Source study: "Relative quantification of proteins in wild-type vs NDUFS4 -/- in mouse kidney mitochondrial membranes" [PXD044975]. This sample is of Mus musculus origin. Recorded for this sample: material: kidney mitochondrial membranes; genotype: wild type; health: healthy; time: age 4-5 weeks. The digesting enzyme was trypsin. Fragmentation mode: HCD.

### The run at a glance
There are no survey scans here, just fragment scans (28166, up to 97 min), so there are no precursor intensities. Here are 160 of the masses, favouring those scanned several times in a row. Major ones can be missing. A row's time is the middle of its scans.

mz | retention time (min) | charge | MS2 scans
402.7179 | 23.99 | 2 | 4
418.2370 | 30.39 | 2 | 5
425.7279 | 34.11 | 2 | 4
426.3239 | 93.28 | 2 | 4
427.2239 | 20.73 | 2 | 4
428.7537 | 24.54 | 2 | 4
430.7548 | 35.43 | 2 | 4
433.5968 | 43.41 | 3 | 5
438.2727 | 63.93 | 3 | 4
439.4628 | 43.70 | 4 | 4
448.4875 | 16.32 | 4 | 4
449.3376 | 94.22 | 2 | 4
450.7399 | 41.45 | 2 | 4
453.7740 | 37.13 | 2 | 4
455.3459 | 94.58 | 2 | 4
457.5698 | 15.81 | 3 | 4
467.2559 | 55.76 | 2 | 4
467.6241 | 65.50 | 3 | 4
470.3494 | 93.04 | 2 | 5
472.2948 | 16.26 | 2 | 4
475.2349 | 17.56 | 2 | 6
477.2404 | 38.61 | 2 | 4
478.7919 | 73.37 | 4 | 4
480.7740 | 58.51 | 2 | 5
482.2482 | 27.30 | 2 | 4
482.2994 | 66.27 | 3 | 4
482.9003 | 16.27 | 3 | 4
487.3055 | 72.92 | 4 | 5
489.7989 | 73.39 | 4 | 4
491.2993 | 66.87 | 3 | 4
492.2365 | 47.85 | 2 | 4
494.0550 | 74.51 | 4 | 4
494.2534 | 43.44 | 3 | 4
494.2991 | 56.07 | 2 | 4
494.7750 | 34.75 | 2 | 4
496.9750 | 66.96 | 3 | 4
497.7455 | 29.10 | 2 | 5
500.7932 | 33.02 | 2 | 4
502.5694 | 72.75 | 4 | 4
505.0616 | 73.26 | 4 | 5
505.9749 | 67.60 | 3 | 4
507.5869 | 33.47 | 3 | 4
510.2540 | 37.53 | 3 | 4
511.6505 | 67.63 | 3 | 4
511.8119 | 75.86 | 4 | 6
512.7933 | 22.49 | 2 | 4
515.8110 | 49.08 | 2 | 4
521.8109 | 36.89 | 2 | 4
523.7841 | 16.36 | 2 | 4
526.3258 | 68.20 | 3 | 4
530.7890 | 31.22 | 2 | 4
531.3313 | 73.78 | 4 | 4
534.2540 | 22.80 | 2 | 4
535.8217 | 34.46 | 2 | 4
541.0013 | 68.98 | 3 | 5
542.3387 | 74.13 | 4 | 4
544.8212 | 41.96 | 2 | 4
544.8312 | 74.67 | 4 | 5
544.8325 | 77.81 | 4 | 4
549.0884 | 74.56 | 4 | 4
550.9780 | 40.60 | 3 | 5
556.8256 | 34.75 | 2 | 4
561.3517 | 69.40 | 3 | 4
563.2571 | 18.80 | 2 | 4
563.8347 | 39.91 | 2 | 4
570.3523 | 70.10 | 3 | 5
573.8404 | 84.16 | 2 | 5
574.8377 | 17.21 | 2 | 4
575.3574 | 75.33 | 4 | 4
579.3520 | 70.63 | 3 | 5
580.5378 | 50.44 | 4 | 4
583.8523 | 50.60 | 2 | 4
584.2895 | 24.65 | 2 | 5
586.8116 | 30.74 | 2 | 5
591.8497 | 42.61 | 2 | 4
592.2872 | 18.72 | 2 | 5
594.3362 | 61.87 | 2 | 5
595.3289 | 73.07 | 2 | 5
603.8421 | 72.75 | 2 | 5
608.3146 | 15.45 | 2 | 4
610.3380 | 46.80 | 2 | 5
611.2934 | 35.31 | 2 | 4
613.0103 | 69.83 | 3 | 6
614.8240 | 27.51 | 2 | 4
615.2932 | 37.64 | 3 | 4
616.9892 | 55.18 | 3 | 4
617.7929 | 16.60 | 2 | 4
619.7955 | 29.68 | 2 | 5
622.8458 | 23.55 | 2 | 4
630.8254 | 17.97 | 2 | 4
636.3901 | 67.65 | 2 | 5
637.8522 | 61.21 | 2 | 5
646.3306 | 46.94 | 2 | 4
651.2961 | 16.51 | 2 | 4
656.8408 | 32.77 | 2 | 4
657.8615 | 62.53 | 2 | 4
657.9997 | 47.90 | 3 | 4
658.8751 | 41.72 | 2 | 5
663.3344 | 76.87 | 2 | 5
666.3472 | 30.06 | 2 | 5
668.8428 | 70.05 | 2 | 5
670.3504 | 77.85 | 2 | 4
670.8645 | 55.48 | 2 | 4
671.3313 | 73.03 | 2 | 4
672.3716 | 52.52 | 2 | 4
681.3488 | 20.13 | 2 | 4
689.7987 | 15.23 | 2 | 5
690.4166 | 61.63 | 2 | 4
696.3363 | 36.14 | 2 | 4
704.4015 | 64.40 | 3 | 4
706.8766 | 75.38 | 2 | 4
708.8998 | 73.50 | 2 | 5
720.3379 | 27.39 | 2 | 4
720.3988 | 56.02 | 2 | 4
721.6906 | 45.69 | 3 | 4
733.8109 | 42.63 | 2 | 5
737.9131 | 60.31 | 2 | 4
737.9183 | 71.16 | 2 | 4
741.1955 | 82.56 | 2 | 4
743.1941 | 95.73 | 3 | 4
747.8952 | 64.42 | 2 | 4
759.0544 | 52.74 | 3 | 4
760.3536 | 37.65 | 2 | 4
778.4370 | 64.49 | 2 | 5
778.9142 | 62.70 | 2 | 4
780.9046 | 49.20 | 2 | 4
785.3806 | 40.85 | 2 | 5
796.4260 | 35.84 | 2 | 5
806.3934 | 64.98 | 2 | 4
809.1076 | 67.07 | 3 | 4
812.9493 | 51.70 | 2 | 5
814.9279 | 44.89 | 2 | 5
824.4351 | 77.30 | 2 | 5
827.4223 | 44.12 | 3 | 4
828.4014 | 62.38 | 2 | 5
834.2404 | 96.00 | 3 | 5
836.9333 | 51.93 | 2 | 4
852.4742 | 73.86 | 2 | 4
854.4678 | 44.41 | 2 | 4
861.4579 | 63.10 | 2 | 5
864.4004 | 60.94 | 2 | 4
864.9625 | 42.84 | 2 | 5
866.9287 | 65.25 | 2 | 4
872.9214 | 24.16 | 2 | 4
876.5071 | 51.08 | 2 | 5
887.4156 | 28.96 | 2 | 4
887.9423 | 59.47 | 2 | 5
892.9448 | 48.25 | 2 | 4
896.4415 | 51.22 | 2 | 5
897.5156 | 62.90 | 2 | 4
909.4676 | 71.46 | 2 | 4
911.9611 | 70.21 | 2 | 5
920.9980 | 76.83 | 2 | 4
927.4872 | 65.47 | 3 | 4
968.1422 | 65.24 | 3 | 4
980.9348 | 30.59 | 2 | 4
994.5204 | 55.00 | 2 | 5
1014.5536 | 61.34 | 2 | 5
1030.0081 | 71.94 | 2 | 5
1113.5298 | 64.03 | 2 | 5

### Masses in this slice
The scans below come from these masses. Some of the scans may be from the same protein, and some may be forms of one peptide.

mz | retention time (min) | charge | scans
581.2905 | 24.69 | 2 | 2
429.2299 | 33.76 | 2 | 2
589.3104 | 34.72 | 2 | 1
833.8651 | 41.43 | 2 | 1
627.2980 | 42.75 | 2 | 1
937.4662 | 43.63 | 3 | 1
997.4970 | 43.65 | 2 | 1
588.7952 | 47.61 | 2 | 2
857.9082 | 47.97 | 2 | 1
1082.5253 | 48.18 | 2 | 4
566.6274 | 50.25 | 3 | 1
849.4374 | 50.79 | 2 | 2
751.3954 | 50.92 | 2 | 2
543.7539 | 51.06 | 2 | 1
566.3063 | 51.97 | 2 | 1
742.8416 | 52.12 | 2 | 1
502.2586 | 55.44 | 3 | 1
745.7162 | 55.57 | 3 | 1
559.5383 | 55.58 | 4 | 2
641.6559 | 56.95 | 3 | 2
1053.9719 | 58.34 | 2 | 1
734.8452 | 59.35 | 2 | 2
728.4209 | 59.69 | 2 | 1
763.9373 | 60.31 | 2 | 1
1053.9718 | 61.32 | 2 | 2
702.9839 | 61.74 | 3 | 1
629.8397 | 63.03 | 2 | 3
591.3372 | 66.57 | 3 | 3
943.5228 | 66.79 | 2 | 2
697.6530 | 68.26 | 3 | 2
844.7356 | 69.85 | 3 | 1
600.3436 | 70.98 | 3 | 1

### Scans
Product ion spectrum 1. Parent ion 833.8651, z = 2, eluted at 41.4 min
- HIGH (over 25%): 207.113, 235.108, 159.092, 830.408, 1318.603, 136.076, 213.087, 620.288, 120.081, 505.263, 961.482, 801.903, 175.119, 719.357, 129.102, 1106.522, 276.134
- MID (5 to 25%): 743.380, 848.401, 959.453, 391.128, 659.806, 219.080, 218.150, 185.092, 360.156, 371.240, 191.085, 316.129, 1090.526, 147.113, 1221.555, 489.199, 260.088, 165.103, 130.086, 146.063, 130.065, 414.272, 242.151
Potential peptides:
1. MSGDWELEVN(deam)GTEAK (0.99)
Source protein: Complement component 1 Q subcomponent-binding protein, mitochondrial (C1qbp, O35658)
Explained peaks: 147.113: y(1); 218.150: y(2); 505.263: y(5); 620.288: y(6); 719.357: y(7); 848.401: y(8); 961.482: y(9); 1090.526: y(10); 219.080: b(2); 391.128: b(4); 129.102: y(1)-H2O; 130.086: y(1)-NH3; 191.085: a(2); 260.088: SGD internal; 159.092: imm(W)

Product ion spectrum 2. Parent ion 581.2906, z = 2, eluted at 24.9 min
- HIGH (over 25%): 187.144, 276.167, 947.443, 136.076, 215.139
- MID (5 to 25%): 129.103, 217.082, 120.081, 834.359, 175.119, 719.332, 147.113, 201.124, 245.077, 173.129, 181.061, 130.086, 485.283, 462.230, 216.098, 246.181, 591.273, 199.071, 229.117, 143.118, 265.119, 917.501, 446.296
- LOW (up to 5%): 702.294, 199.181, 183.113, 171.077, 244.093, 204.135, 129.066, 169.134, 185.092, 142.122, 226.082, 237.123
Potential peptides:
1. TILDQEADTR (0.99)
Source protein: Meprin A subunit alpha (Mep1a, P28825)
Explained peaks: 175.119: y(1); 276.167: y(2); 462.230: y(4); 591.273: y(5); 719.332: y(6); 834.359: y(7); 947.443: y(8); 215.139: b(2); 187.144: a(2); 199.071: DT-H2O internal; 201.124: LD-CO internal; 216.098: DQ-CO internal; 217.082: DT internal; 229.117: LD internal; 244.093: DQ internal

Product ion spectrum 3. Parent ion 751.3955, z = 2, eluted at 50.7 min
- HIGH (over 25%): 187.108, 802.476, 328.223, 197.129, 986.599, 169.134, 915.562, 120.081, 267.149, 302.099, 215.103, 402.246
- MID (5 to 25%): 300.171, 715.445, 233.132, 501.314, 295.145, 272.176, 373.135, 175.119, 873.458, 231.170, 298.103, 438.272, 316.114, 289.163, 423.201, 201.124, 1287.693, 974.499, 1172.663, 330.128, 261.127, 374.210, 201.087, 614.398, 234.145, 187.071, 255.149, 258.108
Potential peptides:
1. DVDGEALSTLVLNR (0.99)
Source protein: 60 kDa heat shock protein, mitochondrial (Hspd1, P63038)
Explained peaks: 175.119: y(1); 289.163: y(2); 402.246: y(3); 501.314: y(4); 614.398: y(5); 715.445: y(6); 802.476: y(7); 915.562: y(8); 986.599: y(9); 1172.663: y(11); 1287.693: y(12); 215.103: b(2); 330.128: b(3); 187.108: a(2); 187.071: GE internal; 201.087: EA internal; 201.124: LS internal; 258.108: GEA internal; 302.099: DGE internal; 373.135: DGEA internal

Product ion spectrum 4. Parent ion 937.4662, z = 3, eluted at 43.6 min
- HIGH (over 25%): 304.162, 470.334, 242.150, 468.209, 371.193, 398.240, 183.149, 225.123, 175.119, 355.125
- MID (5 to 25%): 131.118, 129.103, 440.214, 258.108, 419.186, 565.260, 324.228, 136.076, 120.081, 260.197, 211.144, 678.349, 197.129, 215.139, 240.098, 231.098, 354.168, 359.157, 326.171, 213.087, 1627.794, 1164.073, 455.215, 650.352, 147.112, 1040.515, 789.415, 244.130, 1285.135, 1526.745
Potential peptides:
1. IQEITEQLDITTSEYEKEKLN(deam)ER (0.90)
Source protein: 60 kDa heat shock protein, mitochondrial (Hspd1, P63038)
Explained peaks: 175.119: y(1); 304.162: y(2); 419.186: y(3); 789.415: y(6); 1526.745: y(12); 1627.794: y(13); 1164.073: y(19)²⁺; 1285.135: y(21)²⁺; 242.150: b(2); 371.193: b(3); 1040.515: y(17)-NH3²⁺; 225.123: b(2)-NH3; 354.168: b(3)-NH3; 197.129: IT-H2O internal; 213.087: TE-H2O internal; 215.139: IT internal; 231.098: TE internal; 240.098: QE-H2O internal; 258.108: QE internal; 359.157: TEQ internal; 136.076: imm(Y)

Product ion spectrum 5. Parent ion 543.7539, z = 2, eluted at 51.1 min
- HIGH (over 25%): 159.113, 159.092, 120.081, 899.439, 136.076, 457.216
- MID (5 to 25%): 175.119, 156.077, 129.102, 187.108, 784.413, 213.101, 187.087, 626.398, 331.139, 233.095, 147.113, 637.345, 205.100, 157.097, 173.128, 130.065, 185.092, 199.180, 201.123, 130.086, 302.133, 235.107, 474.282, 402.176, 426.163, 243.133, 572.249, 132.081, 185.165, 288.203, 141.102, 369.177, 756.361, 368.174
Potential peptides:
1. SGWAIDPFGH (0.99)
Source protein: Alpha-mannosidase 2 (Man2a1, P27046)
Explained peaks: 156.077: y(1); 213.101: y(2); 457.216: y(4); 572.249: y(5); 756.361: y(7); 331.139: b(3); 402.176: b(4); 120.081: imm(F); 159.092: imm(W)

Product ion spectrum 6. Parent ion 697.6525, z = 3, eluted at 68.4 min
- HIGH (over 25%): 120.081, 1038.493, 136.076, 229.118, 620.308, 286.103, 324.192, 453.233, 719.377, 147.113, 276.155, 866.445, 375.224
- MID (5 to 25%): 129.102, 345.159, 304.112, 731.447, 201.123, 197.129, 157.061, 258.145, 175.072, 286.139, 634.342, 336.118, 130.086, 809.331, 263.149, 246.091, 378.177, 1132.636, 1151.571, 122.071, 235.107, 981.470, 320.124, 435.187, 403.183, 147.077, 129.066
Potential peptides:
1. SSEVGYDAMLGDFVNMVEK (0.99)
Source protein: 60 kDa heat shock protein, mitochondrial (Hspd1, P63038)
Explained peaks: 147.113: y(1); 276.155: y(2); 375.224: y(3); 620.308: y(5); 719.377: y(6); 866.445: y(7); 981.470: y(8); 1038.493: y(9); 1151.571: y(10); 175.072: b(2); 304.112: b(3); 403.183: b(4); 809.331: b(8); 129.102: y(1)-H2O; 130.086: y(1)-NH3; 258.145: y(2)-H2O; 157.061: b(2)-H2O; 286.103: b(3)-H2O; 147.077: a(2); 201.123: EV-CO internal; 229.118: EV internal; 246.091: NM internal; 286.139: EVG internal; 320.124: GDF internal; 336.118: GYD internal; 345.159: VNM internal; 435.187: VGYD internal; 120.081: imm(F); 136.076: imm(Y)

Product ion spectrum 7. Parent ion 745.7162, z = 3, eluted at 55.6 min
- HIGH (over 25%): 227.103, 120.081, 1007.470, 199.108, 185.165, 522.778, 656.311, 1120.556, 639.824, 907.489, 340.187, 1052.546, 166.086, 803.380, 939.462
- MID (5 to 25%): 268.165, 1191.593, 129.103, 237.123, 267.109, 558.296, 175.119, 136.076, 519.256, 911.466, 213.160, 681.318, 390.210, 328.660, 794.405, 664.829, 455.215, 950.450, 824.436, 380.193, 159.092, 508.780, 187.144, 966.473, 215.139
Potential peptides:
1. ATIEHEILHALGFFHEQSR (0.99)
Source protein: Meprin A subunit alpha (Mep1a, P28825)
Explained peaks: 175.119: y(1); 390.210: y(3); 519.256: y(4); 656.311: y(5); 328.660: y(5)²⁺; 803.380: y(6); 950.450: y(7); 1007.470: y(8); 1120.556: y(9); 1191.593: y(10); 664.829: y(11)²⁺; 681.318: b(6); 794.405: b(7); 907.489: b(8); 522.778: b(9)²⁺; 558.296: b(10)²⁺; 966.473: y(16)-H2O²⁺; 268.165: b(3)-H2O; 187.144: TI-CO internal; 215.139: TI internal; 267.109: EH internal; 380.193: IEH internal; 120.081: imm(F)

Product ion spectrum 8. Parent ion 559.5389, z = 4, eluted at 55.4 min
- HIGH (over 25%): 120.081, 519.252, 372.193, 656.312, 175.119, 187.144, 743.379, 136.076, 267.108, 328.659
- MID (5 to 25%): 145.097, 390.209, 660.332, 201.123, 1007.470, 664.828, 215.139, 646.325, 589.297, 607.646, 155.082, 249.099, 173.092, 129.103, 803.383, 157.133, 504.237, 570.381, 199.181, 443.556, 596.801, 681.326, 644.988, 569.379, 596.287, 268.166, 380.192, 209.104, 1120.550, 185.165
The same neutral mass as scan 7, in a different charge state and at about the same time. Shared peaks include that scan's y(3), y(4), y(5), y(5)²⁺, y(6), y(8), y(9) and y(11)²⁺.
Potential peptides:
1. ATIEHEILHALGFFHEQSR (0.99)
Source protein: Meprin A subunit alpha (Mep1a, P28825)
Explained peaks: 175.119: y(1); 390.209: y(3); 519.252: y(4); 656.312: y(5); 328.659: y(5)²⁺; 803.383: y(6); 1007.470: y(8); 504.237: y(8)²⁺; 1120.550: y(9); 664.828: y(11)²⁺; 443.556: y(11)³⁺; 607.646: y(15)³⁺; 173.092: b(2); 681.326: b(6); 155.082: b(2)-H2O; 268.166: b(3)-H2O; 145.097: a(2); 187.144: TI-CO internal; 209.104: HA internal; 215.139: TI internal; 249.099: EH-H2O internal; 267.108: EH internal; 380.192: IEH internal; 120.081: imm(F)

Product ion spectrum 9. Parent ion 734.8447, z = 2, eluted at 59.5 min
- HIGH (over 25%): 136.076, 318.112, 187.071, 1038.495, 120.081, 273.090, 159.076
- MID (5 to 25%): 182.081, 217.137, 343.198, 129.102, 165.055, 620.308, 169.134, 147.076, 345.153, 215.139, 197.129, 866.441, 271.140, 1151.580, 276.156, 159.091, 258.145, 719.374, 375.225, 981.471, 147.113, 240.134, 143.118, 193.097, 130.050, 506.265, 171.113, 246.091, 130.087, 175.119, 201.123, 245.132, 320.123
Compared with scan 6, this peptide measures about 622.26 Da lighter. Recurring here: scan 6's y(2), y(3), y(5), y(6), y(7), y(8), y(9) and y(10). Shifted by that mass: that scan's b(8) to 187.071 (b(2) here).
Potential peptides:
1. DAMLGDFVNMVEK (0.99)
Source protein: 60 kDa heat shock protein, mitochondrial (Hspd1, P63038)
Explained peaks: 147.113: y(1); 276.156: y(2); 375.225: y(3); 506.265: y(4); 620.308: y(5); 719.374: y(6); 866.441: y(7); 981.471: y(8); 1038.495: y(9); 1151.580: y(10); 187.071: b(2); 318.112: b(3); 129.102: y(1)-H2O; 130.087: y(1)-NH3; 258.145: y(2)-H2O; 159.076: a(2); 143.118: LG-CO internal; 171.113: LG internal; 217.137: ML-CO internal; 245.132: ML internal; 246.091: NM internal; 320.123: GDF internal; 120.081: imm(F)

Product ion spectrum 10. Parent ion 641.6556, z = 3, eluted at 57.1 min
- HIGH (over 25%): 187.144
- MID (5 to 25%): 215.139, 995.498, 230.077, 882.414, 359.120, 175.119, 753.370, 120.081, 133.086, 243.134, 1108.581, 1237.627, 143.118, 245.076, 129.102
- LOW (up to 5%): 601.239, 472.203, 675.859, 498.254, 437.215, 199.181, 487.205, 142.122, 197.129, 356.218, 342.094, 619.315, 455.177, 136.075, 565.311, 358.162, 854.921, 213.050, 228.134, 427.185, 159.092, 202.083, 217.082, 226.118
Potential peptides:
1. TLNDELEIIEGMKFDR (0.99)
Source protein: 60 kDa heat shock protein, mitochondrial (Hspd1, P63038)
Explained peaks: 175.119: y(1); 437.215: y(3); 565.311: y(4); 753.370: y(6); 882.414: y(7); 995.498: y(8); 498.254: y(8)²⁺; 1108.581: y(9); 1237.627: y(10); 619.315: y(10)²⁺; 675.859: y(11)²⁺; 854.921: y(14)²⁺; 215.139: b(2); 197.129: b(2)-H2O; 427.185: b(4)-NH3; 187.144: a(2); 202.083: ND-CO internal; 217.082: DE-CO internal; 228.134: LN internal; 230.077: ND internal; 243.134: EL internal; 245.076: DE internal; 356.218: LEI internal; 358.162: DEL internal; 359.120: NDE internal; 472.203: LNDE internal; 487.205: DELE internal; 120.081: imm(F)

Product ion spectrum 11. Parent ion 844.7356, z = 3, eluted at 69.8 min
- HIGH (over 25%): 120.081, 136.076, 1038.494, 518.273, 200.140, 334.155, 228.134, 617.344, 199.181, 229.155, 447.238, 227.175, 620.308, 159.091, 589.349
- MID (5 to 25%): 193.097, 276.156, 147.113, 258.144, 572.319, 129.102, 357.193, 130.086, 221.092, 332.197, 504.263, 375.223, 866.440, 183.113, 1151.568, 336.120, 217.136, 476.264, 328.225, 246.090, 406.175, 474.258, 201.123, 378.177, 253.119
Compared with scan 6, this peptide measures about 441.25 Da heavier. Shared peaks include scan 6's y(1), y(2), y(3), y(5), y(7), y(9) and y(10).
Potential peptides:
1. ILQSSSEVGYDAMLGDFVNMVEK (0.90)
Source protein: 60 kDa heat shock protein, mitochondrial (Hspd1, P63038)
Explained peaks: 147.113: y(1); 276.156: y(2); 375.223: y(3); 620.308: y(5); 866.440: y(7); 1038.494: y(9); 1151.568: y(10); 227.175: b(2); 129.102: y(1)-H2O; 130.086: y(1)-NH3; 258.144: y(2)-H2O; 199.181: a(2); 193.097: GY-CO internal; 221.092: GY internal; 246.090: NM internal; 336.120: GYD internal; 120.081: imm(F); 136.076: imm(Y)

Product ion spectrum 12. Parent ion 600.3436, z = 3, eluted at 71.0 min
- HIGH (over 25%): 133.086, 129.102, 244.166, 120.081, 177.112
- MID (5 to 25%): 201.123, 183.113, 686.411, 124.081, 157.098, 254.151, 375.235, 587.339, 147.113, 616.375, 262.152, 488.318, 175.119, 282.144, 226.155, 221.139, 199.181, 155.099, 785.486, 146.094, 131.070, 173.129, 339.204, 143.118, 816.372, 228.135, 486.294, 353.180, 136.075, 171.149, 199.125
Potential peptides:
1. GVASLLTTAEAVVTEIPK (0.90)
Source protein: 60 kDa heat shock protein, mitochondrial (Hspd1, P63038)
Explained peaks: 147.113: y(1); 244.166: y(2); 486.294: y(4); 587.339: y(5); 686.411: y(6); 785.486: y(7); 157.098: b(2); 228.135: b(3); 226.155: y(2)-H2O; 129.102: a(2)

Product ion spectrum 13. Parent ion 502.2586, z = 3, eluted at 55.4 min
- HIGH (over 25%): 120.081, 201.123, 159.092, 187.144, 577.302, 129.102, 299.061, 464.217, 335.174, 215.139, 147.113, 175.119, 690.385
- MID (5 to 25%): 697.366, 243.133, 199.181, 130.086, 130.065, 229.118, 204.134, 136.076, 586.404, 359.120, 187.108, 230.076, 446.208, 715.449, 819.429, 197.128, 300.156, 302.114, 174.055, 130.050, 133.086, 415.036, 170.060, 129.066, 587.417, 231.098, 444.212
Compared with scan 10, the neutral mass is about 418.19 Da lighter. The peaks in common include that scan's b(2). Moved by the same mass: scan 10's y(6) to 335.174 (y(3) here), y(7) to 464.217 (y(4) here), y(8) to 577.302 (y(5) here), y(9) to 690.385 (y(6) here), y(10) to 819.429 (y(7) here).
Potential peptides:
1. TLNDELEIIEGMK (0.99)
Source protein: 60 kDa heat shock protein, mitochondrial (Hspd1, P63038)
Explained peaks: 147.113: y(1); 335.174: y(3); 464.217: y(4); 577.302: y(5); 690.385: y(6); 819.429: y(7); 215.139: b(2); 444.212: b(4); 129.102: y(1)-H2O; 130.086: y(1)-NH3; 446.208: y(4)-H2O; 197.128: b(2)-H2O; 187.144: a(2); 300.156: IEG internal; 359.120: NDE internal

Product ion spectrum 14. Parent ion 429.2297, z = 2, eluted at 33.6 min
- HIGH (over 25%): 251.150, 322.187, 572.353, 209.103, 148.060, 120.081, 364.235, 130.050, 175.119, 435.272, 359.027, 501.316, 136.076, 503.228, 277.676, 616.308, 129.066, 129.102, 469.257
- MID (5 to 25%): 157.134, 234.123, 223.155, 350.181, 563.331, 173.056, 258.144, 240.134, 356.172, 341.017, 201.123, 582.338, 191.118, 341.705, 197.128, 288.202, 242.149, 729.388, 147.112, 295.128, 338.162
Potential peptides:
1. GAILHAFE (0.98)
Source protein: Meprin A subunit alpha (Mep1a, P28825)
Explained peaks: 148.060: y(1); 295.128: y(2); 503.228: y(4); 616.308: y(5); 729.388: y(6); 129.066: b(2); 242.149: b(3); 563.331: b(6); 130.050: y(1)-H2O; 322.187: LHA internal; 356.172: HAF internal; 364.235: ILH internal; 435.272: AILH internal; 469.257: LHAF internal; 120.081: imm(F)

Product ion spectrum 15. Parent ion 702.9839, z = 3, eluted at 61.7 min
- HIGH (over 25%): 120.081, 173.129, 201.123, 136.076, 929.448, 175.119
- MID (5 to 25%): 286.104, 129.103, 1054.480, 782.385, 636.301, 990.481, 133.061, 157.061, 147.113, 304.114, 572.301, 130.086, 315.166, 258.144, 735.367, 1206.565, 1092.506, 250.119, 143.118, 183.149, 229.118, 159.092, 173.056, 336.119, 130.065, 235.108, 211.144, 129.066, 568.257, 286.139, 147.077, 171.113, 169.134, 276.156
Against scan 6, the neutral mass is about 15.99 Da heavier. Shared peaks include scan 6's b(3), y(1) and y(2). Shifted by that mass: that scan's y(5) to 636.301, y(6) to 735.367, y(9) to 1054.480.
Potential peptides:
1. SSEVGYDAMLGDFVNM(ox)VEK (0.90)
Source protein: 60 kDa heat shock protein, mitochondrial (Hspd1, P63038)
Explained peaks: 147.113: y(1); 276.156: y(2); 636.301: y(5); 735.367: y(6); 1054.480: y(9); 304.114: b(3); 129.103: y(1)-H2O; 130.086: y(1)-NH3; 258.144: y(2)-H2O; 572.301: y(5)-CH4SO; 990.481: y(9)-CH4SO; 157.061: b(2)-H2O; 286.104: b(3)-H2O; 147.077: a(2); 143.118: LG-CO internal; 171.113: LG internal; 173.056: GD internal; 201.123: EV-CO internal; 229.118: EV internal; 286.139: EVG internal; 336.119: GYD internal; 120.081: imm(F); 136.076: imm(Y)

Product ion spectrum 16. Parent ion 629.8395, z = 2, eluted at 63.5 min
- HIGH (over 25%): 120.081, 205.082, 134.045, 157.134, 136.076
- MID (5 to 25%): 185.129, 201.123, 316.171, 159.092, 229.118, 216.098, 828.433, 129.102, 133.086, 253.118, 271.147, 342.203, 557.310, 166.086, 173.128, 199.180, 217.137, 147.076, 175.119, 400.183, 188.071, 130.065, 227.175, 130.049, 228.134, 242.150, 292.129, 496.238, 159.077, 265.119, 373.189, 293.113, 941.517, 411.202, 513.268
Potential peptides:
1. ALMLQGVDLLAD (0.99)
Source protein: 60 kDa heat shock protein, mitochondrial (Hspd1, P63038)
Explained peaks: 134.045: y(1); 205.082: y(2); 185.129: b(2); 316.171: b(3); 557.310: b(5); 828.433: b(8); 941.517: b(9); 157.134: a(2); 342.203: DLL internal; 373.189: MLQ internal; 400.183: QGVD internal

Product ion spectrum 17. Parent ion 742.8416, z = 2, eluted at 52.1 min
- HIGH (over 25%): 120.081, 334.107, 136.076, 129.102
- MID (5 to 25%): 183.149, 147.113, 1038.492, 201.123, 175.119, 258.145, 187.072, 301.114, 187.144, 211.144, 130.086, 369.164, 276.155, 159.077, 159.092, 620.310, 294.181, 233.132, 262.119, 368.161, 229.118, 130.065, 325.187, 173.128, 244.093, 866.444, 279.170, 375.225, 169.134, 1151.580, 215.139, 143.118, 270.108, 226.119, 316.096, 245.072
Against scan 9, this peptide measures about 15.99 Da heavier. Shared peaks include that scan's b(2), y(1), y(2), y(3), y(5), y(7), y(9) and y(10). Shifted by that mass: that scan's b(3) to 334.107.
Potential peptides:
1. DAM(ox)LGDFVNMVEK (0.99)
Source protein: 60 kDa heat shock protein, mitochondrial (Hspd1, P63038)
Explained peaks: 147.113: y(1); 276.155: y(2); 375.225: y(3); 620.310: y(5); 866.444: y(7); 1038.492: y(9); 1151.580: y(10); 187.072: b(2); 334.107: b(3); 129.102: y(1)-H2O; 130.086: y(1)-NH3; 258.145: y(2)-H2O; 270.108: b(3)-CH4SO; 316.096: b(3)-H2O; 159.077: a(2); 201.123: VE-CO internal; 229.118: VE internal; 120.081: imm(F)

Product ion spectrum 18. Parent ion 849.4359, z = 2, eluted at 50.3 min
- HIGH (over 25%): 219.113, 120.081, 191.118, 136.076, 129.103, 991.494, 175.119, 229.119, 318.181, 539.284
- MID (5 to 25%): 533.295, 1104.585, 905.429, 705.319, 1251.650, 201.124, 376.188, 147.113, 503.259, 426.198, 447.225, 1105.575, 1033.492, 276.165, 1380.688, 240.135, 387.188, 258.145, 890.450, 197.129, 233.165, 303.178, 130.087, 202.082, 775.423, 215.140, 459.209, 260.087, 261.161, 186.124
Potential peptides:
1. AFVEFLTDEIKEEK (0.99)
Source protein: Complement component 1 Q subcomponent-binding protein, mitochondrial (C1qbp, O35658)
Explained peaks: 147.113: y(1); 533.295: y(4); 775.423: y(6); 890.450: y(7); 991.494: y(8); 1104.585: y(9); 1251.650: y(10); 1380.688: y(11); 219.113: b(2); 318.181: b(3); 447.225: b(4); 129.103: y(1)-H2O; 130.087: y(1)-NH3; 258.145: y(2)-H2O; 387.188: y(3)-H2O; 191.118: a(2); 197.129: LT-H2O internal; 201.124: VE-CO internal; 215.140: LT internal; 229.119: VE internal; 233.165: FL-CO internal; 261.161: FL internal; 376.188: FVE internal; 459.209: LTDE internal; 120.081: imm(F)

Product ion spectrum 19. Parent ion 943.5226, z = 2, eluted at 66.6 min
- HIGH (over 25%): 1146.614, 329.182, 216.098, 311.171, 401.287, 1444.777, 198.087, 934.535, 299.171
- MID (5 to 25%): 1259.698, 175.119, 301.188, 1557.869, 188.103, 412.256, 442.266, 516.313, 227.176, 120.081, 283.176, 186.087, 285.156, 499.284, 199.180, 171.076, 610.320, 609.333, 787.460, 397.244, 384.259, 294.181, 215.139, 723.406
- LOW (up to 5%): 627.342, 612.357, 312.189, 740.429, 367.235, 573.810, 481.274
Potential peptides:
1. NTIIGQLPDFSAIDLIR (0.99)
Source protein: Meprin A subunit alpha (Mep1a, P28825)
Explained peaks: 175.119: y(1); 401.287: y(3); 516.313: y(4); 787.460: y(7); 934.535: y(8); 1146.614: y(10); 573.810: y(10)²⁺; 1259.698: y(11); 1444.777: y(13); 1557.869: y(14); 216.098: b(2); 329.182: b(3); 442.266: b(4); 499.284: b(5); 627.342: b(6); 740.429: b(7); 384.259: y(3)-NH3; 198.087: b(2)-H2O; 311.171: b(3)-H2O; 481.274: b(5)-H2O; 609.333: b(6)-H2O; 610.320: b(6)-NH3; 723.406: b(7)-NH3; 188.103: a(2); 301.188: a(3); 186.087: GQ internal; 199.180: II-CO internal; 215.139: TI internal; 227.176: II internal; 299.171: IGQ internal; 412.256: IIGQ internal; 120.081: imm(F)

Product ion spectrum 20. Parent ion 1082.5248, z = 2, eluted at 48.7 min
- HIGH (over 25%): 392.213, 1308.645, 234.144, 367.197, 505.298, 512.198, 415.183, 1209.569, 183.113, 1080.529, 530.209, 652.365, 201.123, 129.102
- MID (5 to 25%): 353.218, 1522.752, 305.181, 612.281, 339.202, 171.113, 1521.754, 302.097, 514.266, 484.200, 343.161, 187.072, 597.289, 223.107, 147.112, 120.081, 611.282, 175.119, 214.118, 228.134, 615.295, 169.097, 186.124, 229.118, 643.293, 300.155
Potential peptides:
1. LGEDN(deam)INVVEGNEQFISASK (0.99)
Source protein: Serine protease 1 (PRSS1, P00760, Bos taurus), a common contaminant
Explained peaks: 147.112: y(1); 234.144: y(2); 305.181: y(3); 392.213: y(4); 505.298: y(5); 652.365: y(6); 1080.529: y(10); 1209.569: y(11); 1308.645: y(12); 1521.754: y(14); 171.113: b(2); 300.155: b(3); 415.183: b(4); 530.209: b(5); 643.293: b(6); 129.102: y(1)-H2O; 512.198: b(5)-H2O; 615.295: a(6); 183.113: IS-H2O internal; 186.124: NV-CO internal; 187.072: GE internal; 201.123: IS internal; 214.118: NV internal; 228.134: IN internal; 229.118: N(deam)I internal; 302.097: GED internal; 343.161: N(deam)IN internal; 120.081: imm(F); 1522.752: y(14) M+1

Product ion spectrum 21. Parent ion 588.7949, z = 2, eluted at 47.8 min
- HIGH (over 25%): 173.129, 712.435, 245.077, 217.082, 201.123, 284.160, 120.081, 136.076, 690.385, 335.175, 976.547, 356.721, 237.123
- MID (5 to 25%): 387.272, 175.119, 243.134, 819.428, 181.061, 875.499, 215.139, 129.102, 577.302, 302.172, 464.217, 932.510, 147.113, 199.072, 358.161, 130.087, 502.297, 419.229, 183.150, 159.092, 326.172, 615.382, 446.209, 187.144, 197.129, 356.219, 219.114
Compared with scan 13, this peptide measures about 328.18 Da lighter. Shared peaks include that scan's y(1), y(3), y(4), y(5), y(6) and y(7).
Potential peptides:
1. DELEIIEGMK (0.99)
Source protein: 60 kDa heat shock protein, mitochondrial (Hspd1, P63038)
Explained peaks: 147.113: y(1); 335.175: y(3); 464.217: y(4); 577.302: y(5); 690.385: y(6); 819.428: y(7); 932.510: y(8); 245.077: b(2); 358.161: b(3); 129.102: y(1)-H2O; 130.087: y(1)-NH3; 446.209: y(4)-H2O; 217.082: a(2); 356.219: LEI internal

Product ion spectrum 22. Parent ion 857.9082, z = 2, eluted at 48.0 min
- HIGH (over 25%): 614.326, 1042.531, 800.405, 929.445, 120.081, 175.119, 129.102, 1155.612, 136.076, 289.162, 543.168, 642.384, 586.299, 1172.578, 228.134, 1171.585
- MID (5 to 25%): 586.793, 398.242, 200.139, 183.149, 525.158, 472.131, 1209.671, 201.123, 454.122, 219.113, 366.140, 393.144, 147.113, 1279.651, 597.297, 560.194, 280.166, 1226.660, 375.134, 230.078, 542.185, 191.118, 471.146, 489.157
Potential peptides:
1. SGDNDAILEWPVENR (0.99)
Source protein: Meprin A subunit alpha (Mep1a, P28825)
Explained peaks: 175.119: y(1); 289.162: y(2); 614.326: y(5); 800.405: y(6); 929.445: y(7); 1042.531: y(8); 1155.612: y(9); 1226.660: y(10); 489.157: b(5); 560.194: b(6); 597.297: y(5)-NH3; 471.146: b(5)-H2O; 472.131: b(5)-NH3; 542.185: b(6)-H2O; 543.168: b(6)-NH3; 230.078: DN internal

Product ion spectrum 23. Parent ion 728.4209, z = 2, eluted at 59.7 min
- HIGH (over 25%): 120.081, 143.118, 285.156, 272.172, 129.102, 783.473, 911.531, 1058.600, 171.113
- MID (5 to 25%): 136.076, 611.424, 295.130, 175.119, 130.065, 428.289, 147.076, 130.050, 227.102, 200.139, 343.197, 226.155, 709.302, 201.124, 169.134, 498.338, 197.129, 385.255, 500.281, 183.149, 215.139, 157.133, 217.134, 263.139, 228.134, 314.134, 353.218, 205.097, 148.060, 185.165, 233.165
Potential peptides:
1. GLNLFQGDILLPR (0.99)
Source protein: Meprin A subunit alpha (Mep1a, P28825)
Explained peaks: 175.119: y(1); 272.172: y(2); 385.255: y(3); 498.338: y(4); 611.424: y(5); 783.473: y(7); 911.531: y(8); 1058.600: y(9); 171.113: b(2); 285.156: b(3); 143.118: a(2); 200.139: LN-CO internal; 228.134: LN internal; 120.081: imm(F)

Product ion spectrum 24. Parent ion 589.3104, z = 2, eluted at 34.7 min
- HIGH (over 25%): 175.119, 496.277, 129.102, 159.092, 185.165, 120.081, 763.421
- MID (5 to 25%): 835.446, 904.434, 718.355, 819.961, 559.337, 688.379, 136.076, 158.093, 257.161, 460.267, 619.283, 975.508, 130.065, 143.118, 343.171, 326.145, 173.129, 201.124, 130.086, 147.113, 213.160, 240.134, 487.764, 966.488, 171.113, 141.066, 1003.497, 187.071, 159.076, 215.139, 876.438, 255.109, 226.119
Potential peptides:
1. ADRFEVWVR (0.99)
Source protein: Meprin A subunit alpha (Mep1a, P28825)
Explained peaks: 175.119: y(1); 460.267: y(3); 559.337: y(4); 688.379: y(5); 835.446: y(6); 496.277: y(7)²⁺; 187.071: b(2); 343.171: b(3); 619.283: b(5); 718.355: b(6); 904.434: b(7); 1003.497: b(8); 158.093: y(1)-NH3; 257.161: y(2)-NH3; 487.764: y(7)-NH3²⁺; 326.145: b(3)-NH3; 159.076: a(2); 876.438: a(7); 975.508: a(8); 120.081: imm(F); 159.092: imm(W)

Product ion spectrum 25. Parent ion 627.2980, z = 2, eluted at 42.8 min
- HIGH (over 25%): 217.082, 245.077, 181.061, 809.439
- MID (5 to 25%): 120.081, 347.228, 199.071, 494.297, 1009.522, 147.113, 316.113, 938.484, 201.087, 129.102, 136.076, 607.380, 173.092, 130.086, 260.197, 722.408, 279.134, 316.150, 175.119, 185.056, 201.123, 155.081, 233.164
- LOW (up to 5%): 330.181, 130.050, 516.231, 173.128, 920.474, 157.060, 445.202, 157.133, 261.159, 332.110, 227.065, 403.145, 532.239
Potential peptides:
1. DEAESDIFSIK (0.99)
Source protein: Complement component 1 Q subcomponent-binding protein, mitochondrial (C1qbp, O35658)
Explained peaks: 147.113: y(1); 260.197: y(2); 347.228: y(3); 494.297: y(4); 607.380: y(5); 722.408: y(6); 809.439: y(7); 938.484: y(8); 1009.522: y(9); 245.077: b(2); 316.113: b(3); 129.102: y(1)-H2O; 130.086: y(1)-NH3; 920.474: y(8)-H2O; 227.065: b(2)-H2O; 217.082: a(2); 173.092: EA-CO internal; 173.128: SI-CO internal; 201.087: EA internal; 201.123: SI internal; 233.164: IF-CO internal; 261.159: IF internal; 316.150: SDI internal; 332.110: ESD internal; 403.145: AESD internal; 120.081: imm(F)

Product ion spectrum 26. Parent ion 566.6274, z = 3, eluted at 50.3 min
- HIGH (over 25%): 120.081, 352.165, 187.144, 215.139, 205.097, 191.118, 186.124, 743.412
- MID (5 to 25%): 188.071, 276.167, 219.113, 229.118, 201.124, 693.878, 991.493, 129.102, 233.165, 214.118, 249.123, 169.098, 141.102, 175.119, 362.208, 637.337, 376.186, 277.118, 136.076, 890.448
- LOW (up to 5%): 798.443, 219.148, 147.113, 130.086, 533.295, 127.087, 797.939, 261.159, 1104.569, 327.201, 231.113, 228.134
Same neutral mass as scan 18, in a different charge state and at about the same time. Recurring here: scan 18's b(2), y(1), y(4), y(7), y(8) and y(9).
Potential peptides:
1. AFVEFLTDEIKEEK (0.90)
Source protein: Complement component 1 Q subcomponent-binding protein, mitochondrial (C1qbp, O35658)
Explained peaks: 147.113: y(1); 533.295: y(4); 890.448: y(7); 991.493: y(8); 1104.569: y(9); 219.113: b(2); 129.102: y(1)-H2O; 130.086: y(1)-NH3; 191.118: a(2); 362.208: FLT internal; 376.186: FVE internal; 120.081: imm(F)

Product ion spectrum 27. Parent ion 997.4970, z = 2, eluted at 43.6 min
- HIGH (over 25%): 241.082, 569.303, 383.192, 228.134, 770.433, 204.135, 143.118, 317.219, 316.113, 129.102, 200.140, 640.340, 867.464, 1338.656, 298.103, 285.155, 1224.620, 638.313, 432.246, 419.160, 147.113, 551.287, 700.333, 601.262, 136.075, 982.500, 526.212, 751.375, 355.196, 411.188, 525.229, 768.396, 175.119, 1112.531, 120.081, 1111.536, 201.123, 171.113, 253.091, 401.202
Potential peptides:
1. EEGLNLNLEDVQAHDLGK (0.99)
Source protein: 60 kDa heat shock protein, mitochondrial (Hspd1, P63038)
Explained peaks: 147.113: y(1); 204.135: y(2); 317.219: y(3); 432.246: y(4); 569.303: y(5); 640.340: y(6); 768.396: y(7); 867.464: y(8); 982.500: y(9); 1111.536: y(10); 1224.620: y(11); 1338.656: y(12); 316.113: b(3); 129.102: y(1)-H2O; 551.287: y(5)-H2O; 751.375: y(7)-NH3; 241.082: b(2)-H2O; 298.103: b(3)-H2O; 411.188: b(4)-H2O; 525.229: b(5)-H2O; 526.212: b(5)-NH3; 638.313: b(6)-H2O; 143.118: GL-CO internal; 171.113: GL internal; 200.140: LN-CO internal; 228.134: LN internal; 253.091: HD internal; 285.155: GLN internal; 1112.531: y(10) M+1

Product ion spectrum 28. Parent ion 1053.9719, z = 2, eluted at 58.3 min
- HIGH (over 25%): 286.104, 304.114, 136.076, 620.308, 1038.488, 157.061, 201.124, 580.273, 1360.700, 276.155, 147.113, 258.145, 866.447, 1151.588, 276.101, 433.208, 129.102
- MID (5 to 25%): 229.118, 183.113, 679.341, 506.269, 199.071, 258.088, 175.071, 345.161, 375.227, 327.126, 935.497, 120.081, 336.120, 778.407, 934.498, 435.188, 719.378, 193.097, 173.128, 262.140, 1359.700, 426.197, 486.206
The same neutral mass as scan 15, at another charge, but 3 min earlier. A modification may sit on another residue here, which would move the fragments between the two sites. Recurring here: scan 15's b(3), y(1) and y(2).
Potential peptides:
1. SSEVGYDAM(ox)LGDFVNMVEK (0.99)
Source protein: 60 kDa heat shock protein, mitochondrial (Hspd1, P63038)
Explained peaks: 147.113: y(1); 276.155: y(2); 375.227: y(3); 506.269: y(4); 620.308: y(5); 719.378: y(6); 866.447: y(7); 1038.488: y(9); 1151.588: y(10); 175.071: b(2); 304.114: b(3); 129.102: y(1)-H2O; 258.145: y(2)-H2O; 157.061: b(2)-H2O; 286.104: b(3)-H2O; 201.124: EV-CO internal; 229.118: EV internal; 336.120: GYD internal; 345.161: VNM internal; 433.208: LGDF internal; 435.188: VGYD internal; 120.081: imm(F); 136.076: imm(Y)

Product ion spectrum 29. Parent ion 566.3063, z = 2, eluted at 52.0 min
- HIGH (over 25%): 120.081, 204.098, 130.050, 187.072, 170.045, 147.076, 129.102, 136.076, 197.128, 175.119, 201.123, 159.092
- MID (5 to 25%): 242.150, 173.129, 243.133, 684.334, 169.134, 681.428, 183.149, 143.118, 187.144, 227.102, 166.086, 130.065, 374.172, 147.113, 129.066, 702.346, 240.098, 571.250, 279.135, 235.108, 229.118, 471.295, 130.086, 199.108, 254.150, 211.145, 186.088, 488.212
Potential peptides:
1. IPEFNTIIGQ (0.85)
Source protein: Meprin A subunit alpha (Mep1a, P28825)
Explained peaks: 147.076: y(1); 204.098: y(2); 211.145: b(2); 702.346: b(6); 129.066: y(1)-H2O; 130.050: y(1)-NH3; 186.088: y(2)-H2O; 187.072: y(2)-NH3; 684.334: b(6)-H2O; 183.149: a(2); 374.172: PEF internal; 488.212: PEFN internal; 120.081: imm(F)

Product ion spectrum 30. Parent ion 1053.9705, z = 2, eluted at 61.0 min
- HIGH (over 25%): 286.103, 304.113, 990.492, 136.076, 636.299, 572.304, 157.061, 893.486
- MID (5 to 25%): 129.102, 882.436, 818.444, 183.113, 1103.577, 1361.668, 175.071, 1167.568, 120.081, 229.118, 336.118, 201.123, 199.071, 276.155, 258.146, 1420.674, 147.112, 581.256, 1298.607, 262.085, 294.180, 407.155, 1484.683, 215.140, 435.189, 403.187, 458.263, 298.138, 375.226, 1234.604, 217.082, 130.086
The same precursor as scan 28, but 3 min later. A modification may sit on another residue here, which would move the fragments between the two sites. Recurring here: that scan's b(2), b(3), y(1), y(2) and y(3).
Potential peptides:
1. SSEVGYDAMLGDFVNM(ox)VEK (0.99)
Source protein: 60 kDa heat shock protein, mitochondrial (Hspd1, P63038)
Explained peaks: 147.112: y(1); 276.155: y(2); 375.226: y(3); 636.299: y(5); 882.436: y(7); 1167.568: y(10); 1298.607: y(11); 1484.683: y(13); 175.071: b(2); 304.113: b(3); 403.187: b(4); 129.102: y(1)-H2O; 130.086: y(1)-NH3; 258.146: y(2)-H2O; 458.263: y(4)-CH4SO; 572.304: y(5)-CH4SO; 818.444: y(7)-CH4SO; 990.492: y(9)-CH4SO; 1103.577: y(10)-CH4SO; 1234.604: y(11)-CH4SO; 1420.674: y(13)-CH4SO; 157.061: b(2)-H2O; 286.103: b(3)-H2O; 199.071: SE-H2O internal; 201.123: EV-CO internal; 217.082: SE internal; 229.118: EV internal; 262.085: NM(ox) internal; 336.118: GYD internal; 407.155: GYDA internal; 435.189: VGYD internal; 120.081: imm(F); 136.076: imm(Y)

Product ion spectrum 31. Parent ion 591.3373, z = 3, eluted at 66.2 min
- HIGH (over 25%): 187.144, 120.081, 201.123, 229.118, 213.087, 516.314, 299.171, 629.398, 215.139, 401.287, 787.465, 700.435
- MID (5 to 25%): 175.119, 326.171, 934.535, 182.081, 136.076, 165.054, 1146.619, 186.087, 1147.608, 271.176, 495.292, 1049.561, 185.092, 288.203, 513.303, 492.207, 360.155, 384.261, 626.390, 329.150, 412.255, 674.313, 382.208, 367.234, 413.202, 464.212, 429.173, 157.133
Relative to scan 19, this peptide measures about 114.04 Da lighter. Recurring here: that scan's y(1), y(3), y(4), y(7), y(8) and y(10). Moved by the same mass: scan 19's b(3) to 215.139 (b(2) here), b(6) to 513.303 (b(5) here), b(7) to 626.390 (b(6) here).
Potential peptides:
1. TIIGQLPDFSAIDLIR (0.99)
Source protein: Meprin A subunit alpha (Mep1a, P28825)
Explained peaks: 175.119: y(1); 288.203: y(2); 401.287: y(3); 516.314: y(4); 629.398: y(5); 700.435: y(6); 787.465: y(7); 934.535: y(8); 1049.561: y(9); 1146.619: y(10); 215.139: b(2); 513.303: b(5); 626.390: b(6); 271.176: y(2)-NH3; 384.261: y(3)-NH3; 367.234: b(4)-H2O; 495.292: b(5)-H2O; 187.144: a(2); 185.092: PD-CO internal; 186.087: GQ internal; 201.123: ID-CO internal; 213.087: PD internal; 229.118: ID internal; 299.171: IGQ internal; 326.171: LPD internal; 360.155: PDF internal; 412.255: IIGQ internal; 120.081: imm(F)

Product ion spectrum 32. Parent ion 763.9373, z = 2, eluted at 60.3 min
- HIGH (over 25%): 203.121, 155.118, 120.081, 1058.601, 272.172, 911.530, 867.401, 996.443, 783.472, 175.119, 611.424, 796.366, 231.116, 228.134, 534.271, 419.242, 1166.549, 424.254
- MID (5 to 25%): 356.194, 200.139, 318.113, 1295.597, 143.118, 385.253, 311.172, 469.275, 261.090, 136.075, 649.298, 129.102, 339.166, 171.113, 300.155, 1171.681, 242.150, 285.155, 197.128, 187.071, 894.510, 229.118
Relative to scan 23, this peptide measures about 71.03 Da heavier. Shared peaks include that scan's y(1), y(2), y(3), y(5), y(7), y(8) and y(9). Shifted by that mass: that scan's b(2) to 242.150 (b(3) here), b(3) to 356.194 (b(4) here).
Potential peptides:
1. AGLNLFQGDILLPR (0.99)
Source protein: Meprin A subunit alpha (Mep1a, P28825)
Explained peaks: 175.119: y(1); 272.172: y(2); 385.253: y(3); 611.424: y(5); 783.472: y(7); 911.530: y(8); 1058.601: y(9); 1171.681: y(10); 242.150: b(3); 356.194: b(4); 469.275: b(5); 894.510: y(8)-NH3; 339.166: b(4)-NH3; 143.118: GL-CO internal; 171.113: GL internal; 200.139: LN-CO internal; 228.134: LN internal; 229.118: DI internal; 285.155: GLN internal; 120.081: imm(F)

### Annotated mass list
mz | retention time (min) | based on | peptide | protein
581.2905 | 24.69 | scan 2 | TILDQEADTR | Mep1a
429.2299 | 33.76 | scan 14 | GAILHAFE | Mep1a
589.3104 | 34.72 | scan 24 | ADRFEVWVR | Mep1a
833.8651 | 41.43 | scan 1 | MSGDWELEVN(deam)GTEAK | C1qbp
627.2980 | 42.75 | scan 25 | DEAESDIFSIK | C1qbp
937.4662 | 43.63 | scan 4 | IQEITEQLDITTSEYEKEKLN(deam)ER | Hspd1
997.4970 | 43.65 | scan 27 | EEGLNLNLEDVQAHDLGK | Hspd1
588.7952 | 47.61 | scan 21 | DELEIIEGMK | Hspd1
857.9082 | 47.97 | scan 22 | SGDNDAILEWPVENR | Mep1a
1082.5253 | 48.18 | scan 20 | LGEDN(deam)INVVEGNEQFISASK | PRSS1 of Bos taurus, a contaminant
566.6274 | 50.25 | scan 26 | AFVEFLTDEIKEEK | C1qbp
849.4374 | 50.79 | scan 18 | AFVEFLTDEIKEEK | C1qbp
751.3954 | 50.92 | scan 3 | DVDGEALSTLVLNR | Hspd1
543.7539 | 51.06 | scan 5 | SGWAIDPFGH | Man2a1
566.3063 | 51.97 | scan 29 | IPEFNTIIGQ | Mep1a
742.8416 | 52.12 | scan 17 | DAM(ox)LGDFVNMVEK | Hspd1
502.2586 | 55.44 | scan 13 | TLNDELEIIEGMK | Hspd1
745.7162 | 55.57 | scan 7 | ATIEHEILHALGFFHEQSR | Mep1a
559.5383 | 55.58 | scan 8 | ATIEHEILHALGFFHEQSR | Mep1a
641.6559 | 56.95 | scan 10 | TLNDELEIIEGMKFDR | Hspd1
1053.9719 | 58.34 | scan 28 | SSEVGYDAM(ox)LGDFVNMVEK | Hspd1
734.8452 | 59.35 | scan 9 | DAMLGDFVNMVEK | Hspd1
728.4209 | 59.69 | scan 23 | GLNLFQGDILLPR | Mep1a
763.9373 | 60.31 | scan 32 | AGLNLFQGDILLPR | Mep1a
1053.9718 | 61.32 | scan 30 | SSEVGYDAMLGDFVNM(ox)VEK | Hspd1
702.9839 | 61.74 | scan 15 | SSEVGYDAMLGDFVNM(ox)VEK | Hspd1
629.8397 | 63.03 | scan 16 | ALMLQGVDLLAD | Hspd1
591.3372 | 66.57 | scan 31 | TIIGQLPDFSAIDLIR | Mep1a
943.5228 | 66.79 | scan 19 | NTIIGQLPDFSAIDLIR | Mep1a
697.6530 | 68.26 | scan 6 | SSEVGYDAMLGDFVNMVEK | Hspd1
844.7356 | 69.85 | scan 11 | ILQSSSEVGYDAMLGDFVNMVEK | Hspd1
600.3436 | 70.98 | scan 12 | GVASLLTTAEAVVTEIPK | Hspd1

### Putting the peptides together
- Scans 1, 18, 25 and 26: 3 peptides of Complement component 1 Q subcomponent-binding protein, mitochondrial (C1qbp, O35658). These scans cover residues 78-91, 102-116 and 193-203 of its 278 residues.
- Scans 2, 7, 8, 14, 19, 22, 23, 24, 29, 31 and 32: 10 peptides of Meprin A subunit alpha (Mep1a, P28825). These scans cover residues 49-62, 92-99, 150-168, 231-251, 354-362, 491-505 and 510-519 of its 747 residues.
- Scans 3, 4, 6, 9, 10, 11, 12, 13, 15, 16, 17, 21, 27, 28 and 30: 11 peptides of 60 kDa heat shock protein, mitochondrial (Hspd1, P63038). These scans cover residues 38-49, 206-221, 277-290, 327-344, 371-393, 494-516 and 534-551 of its 573 residues.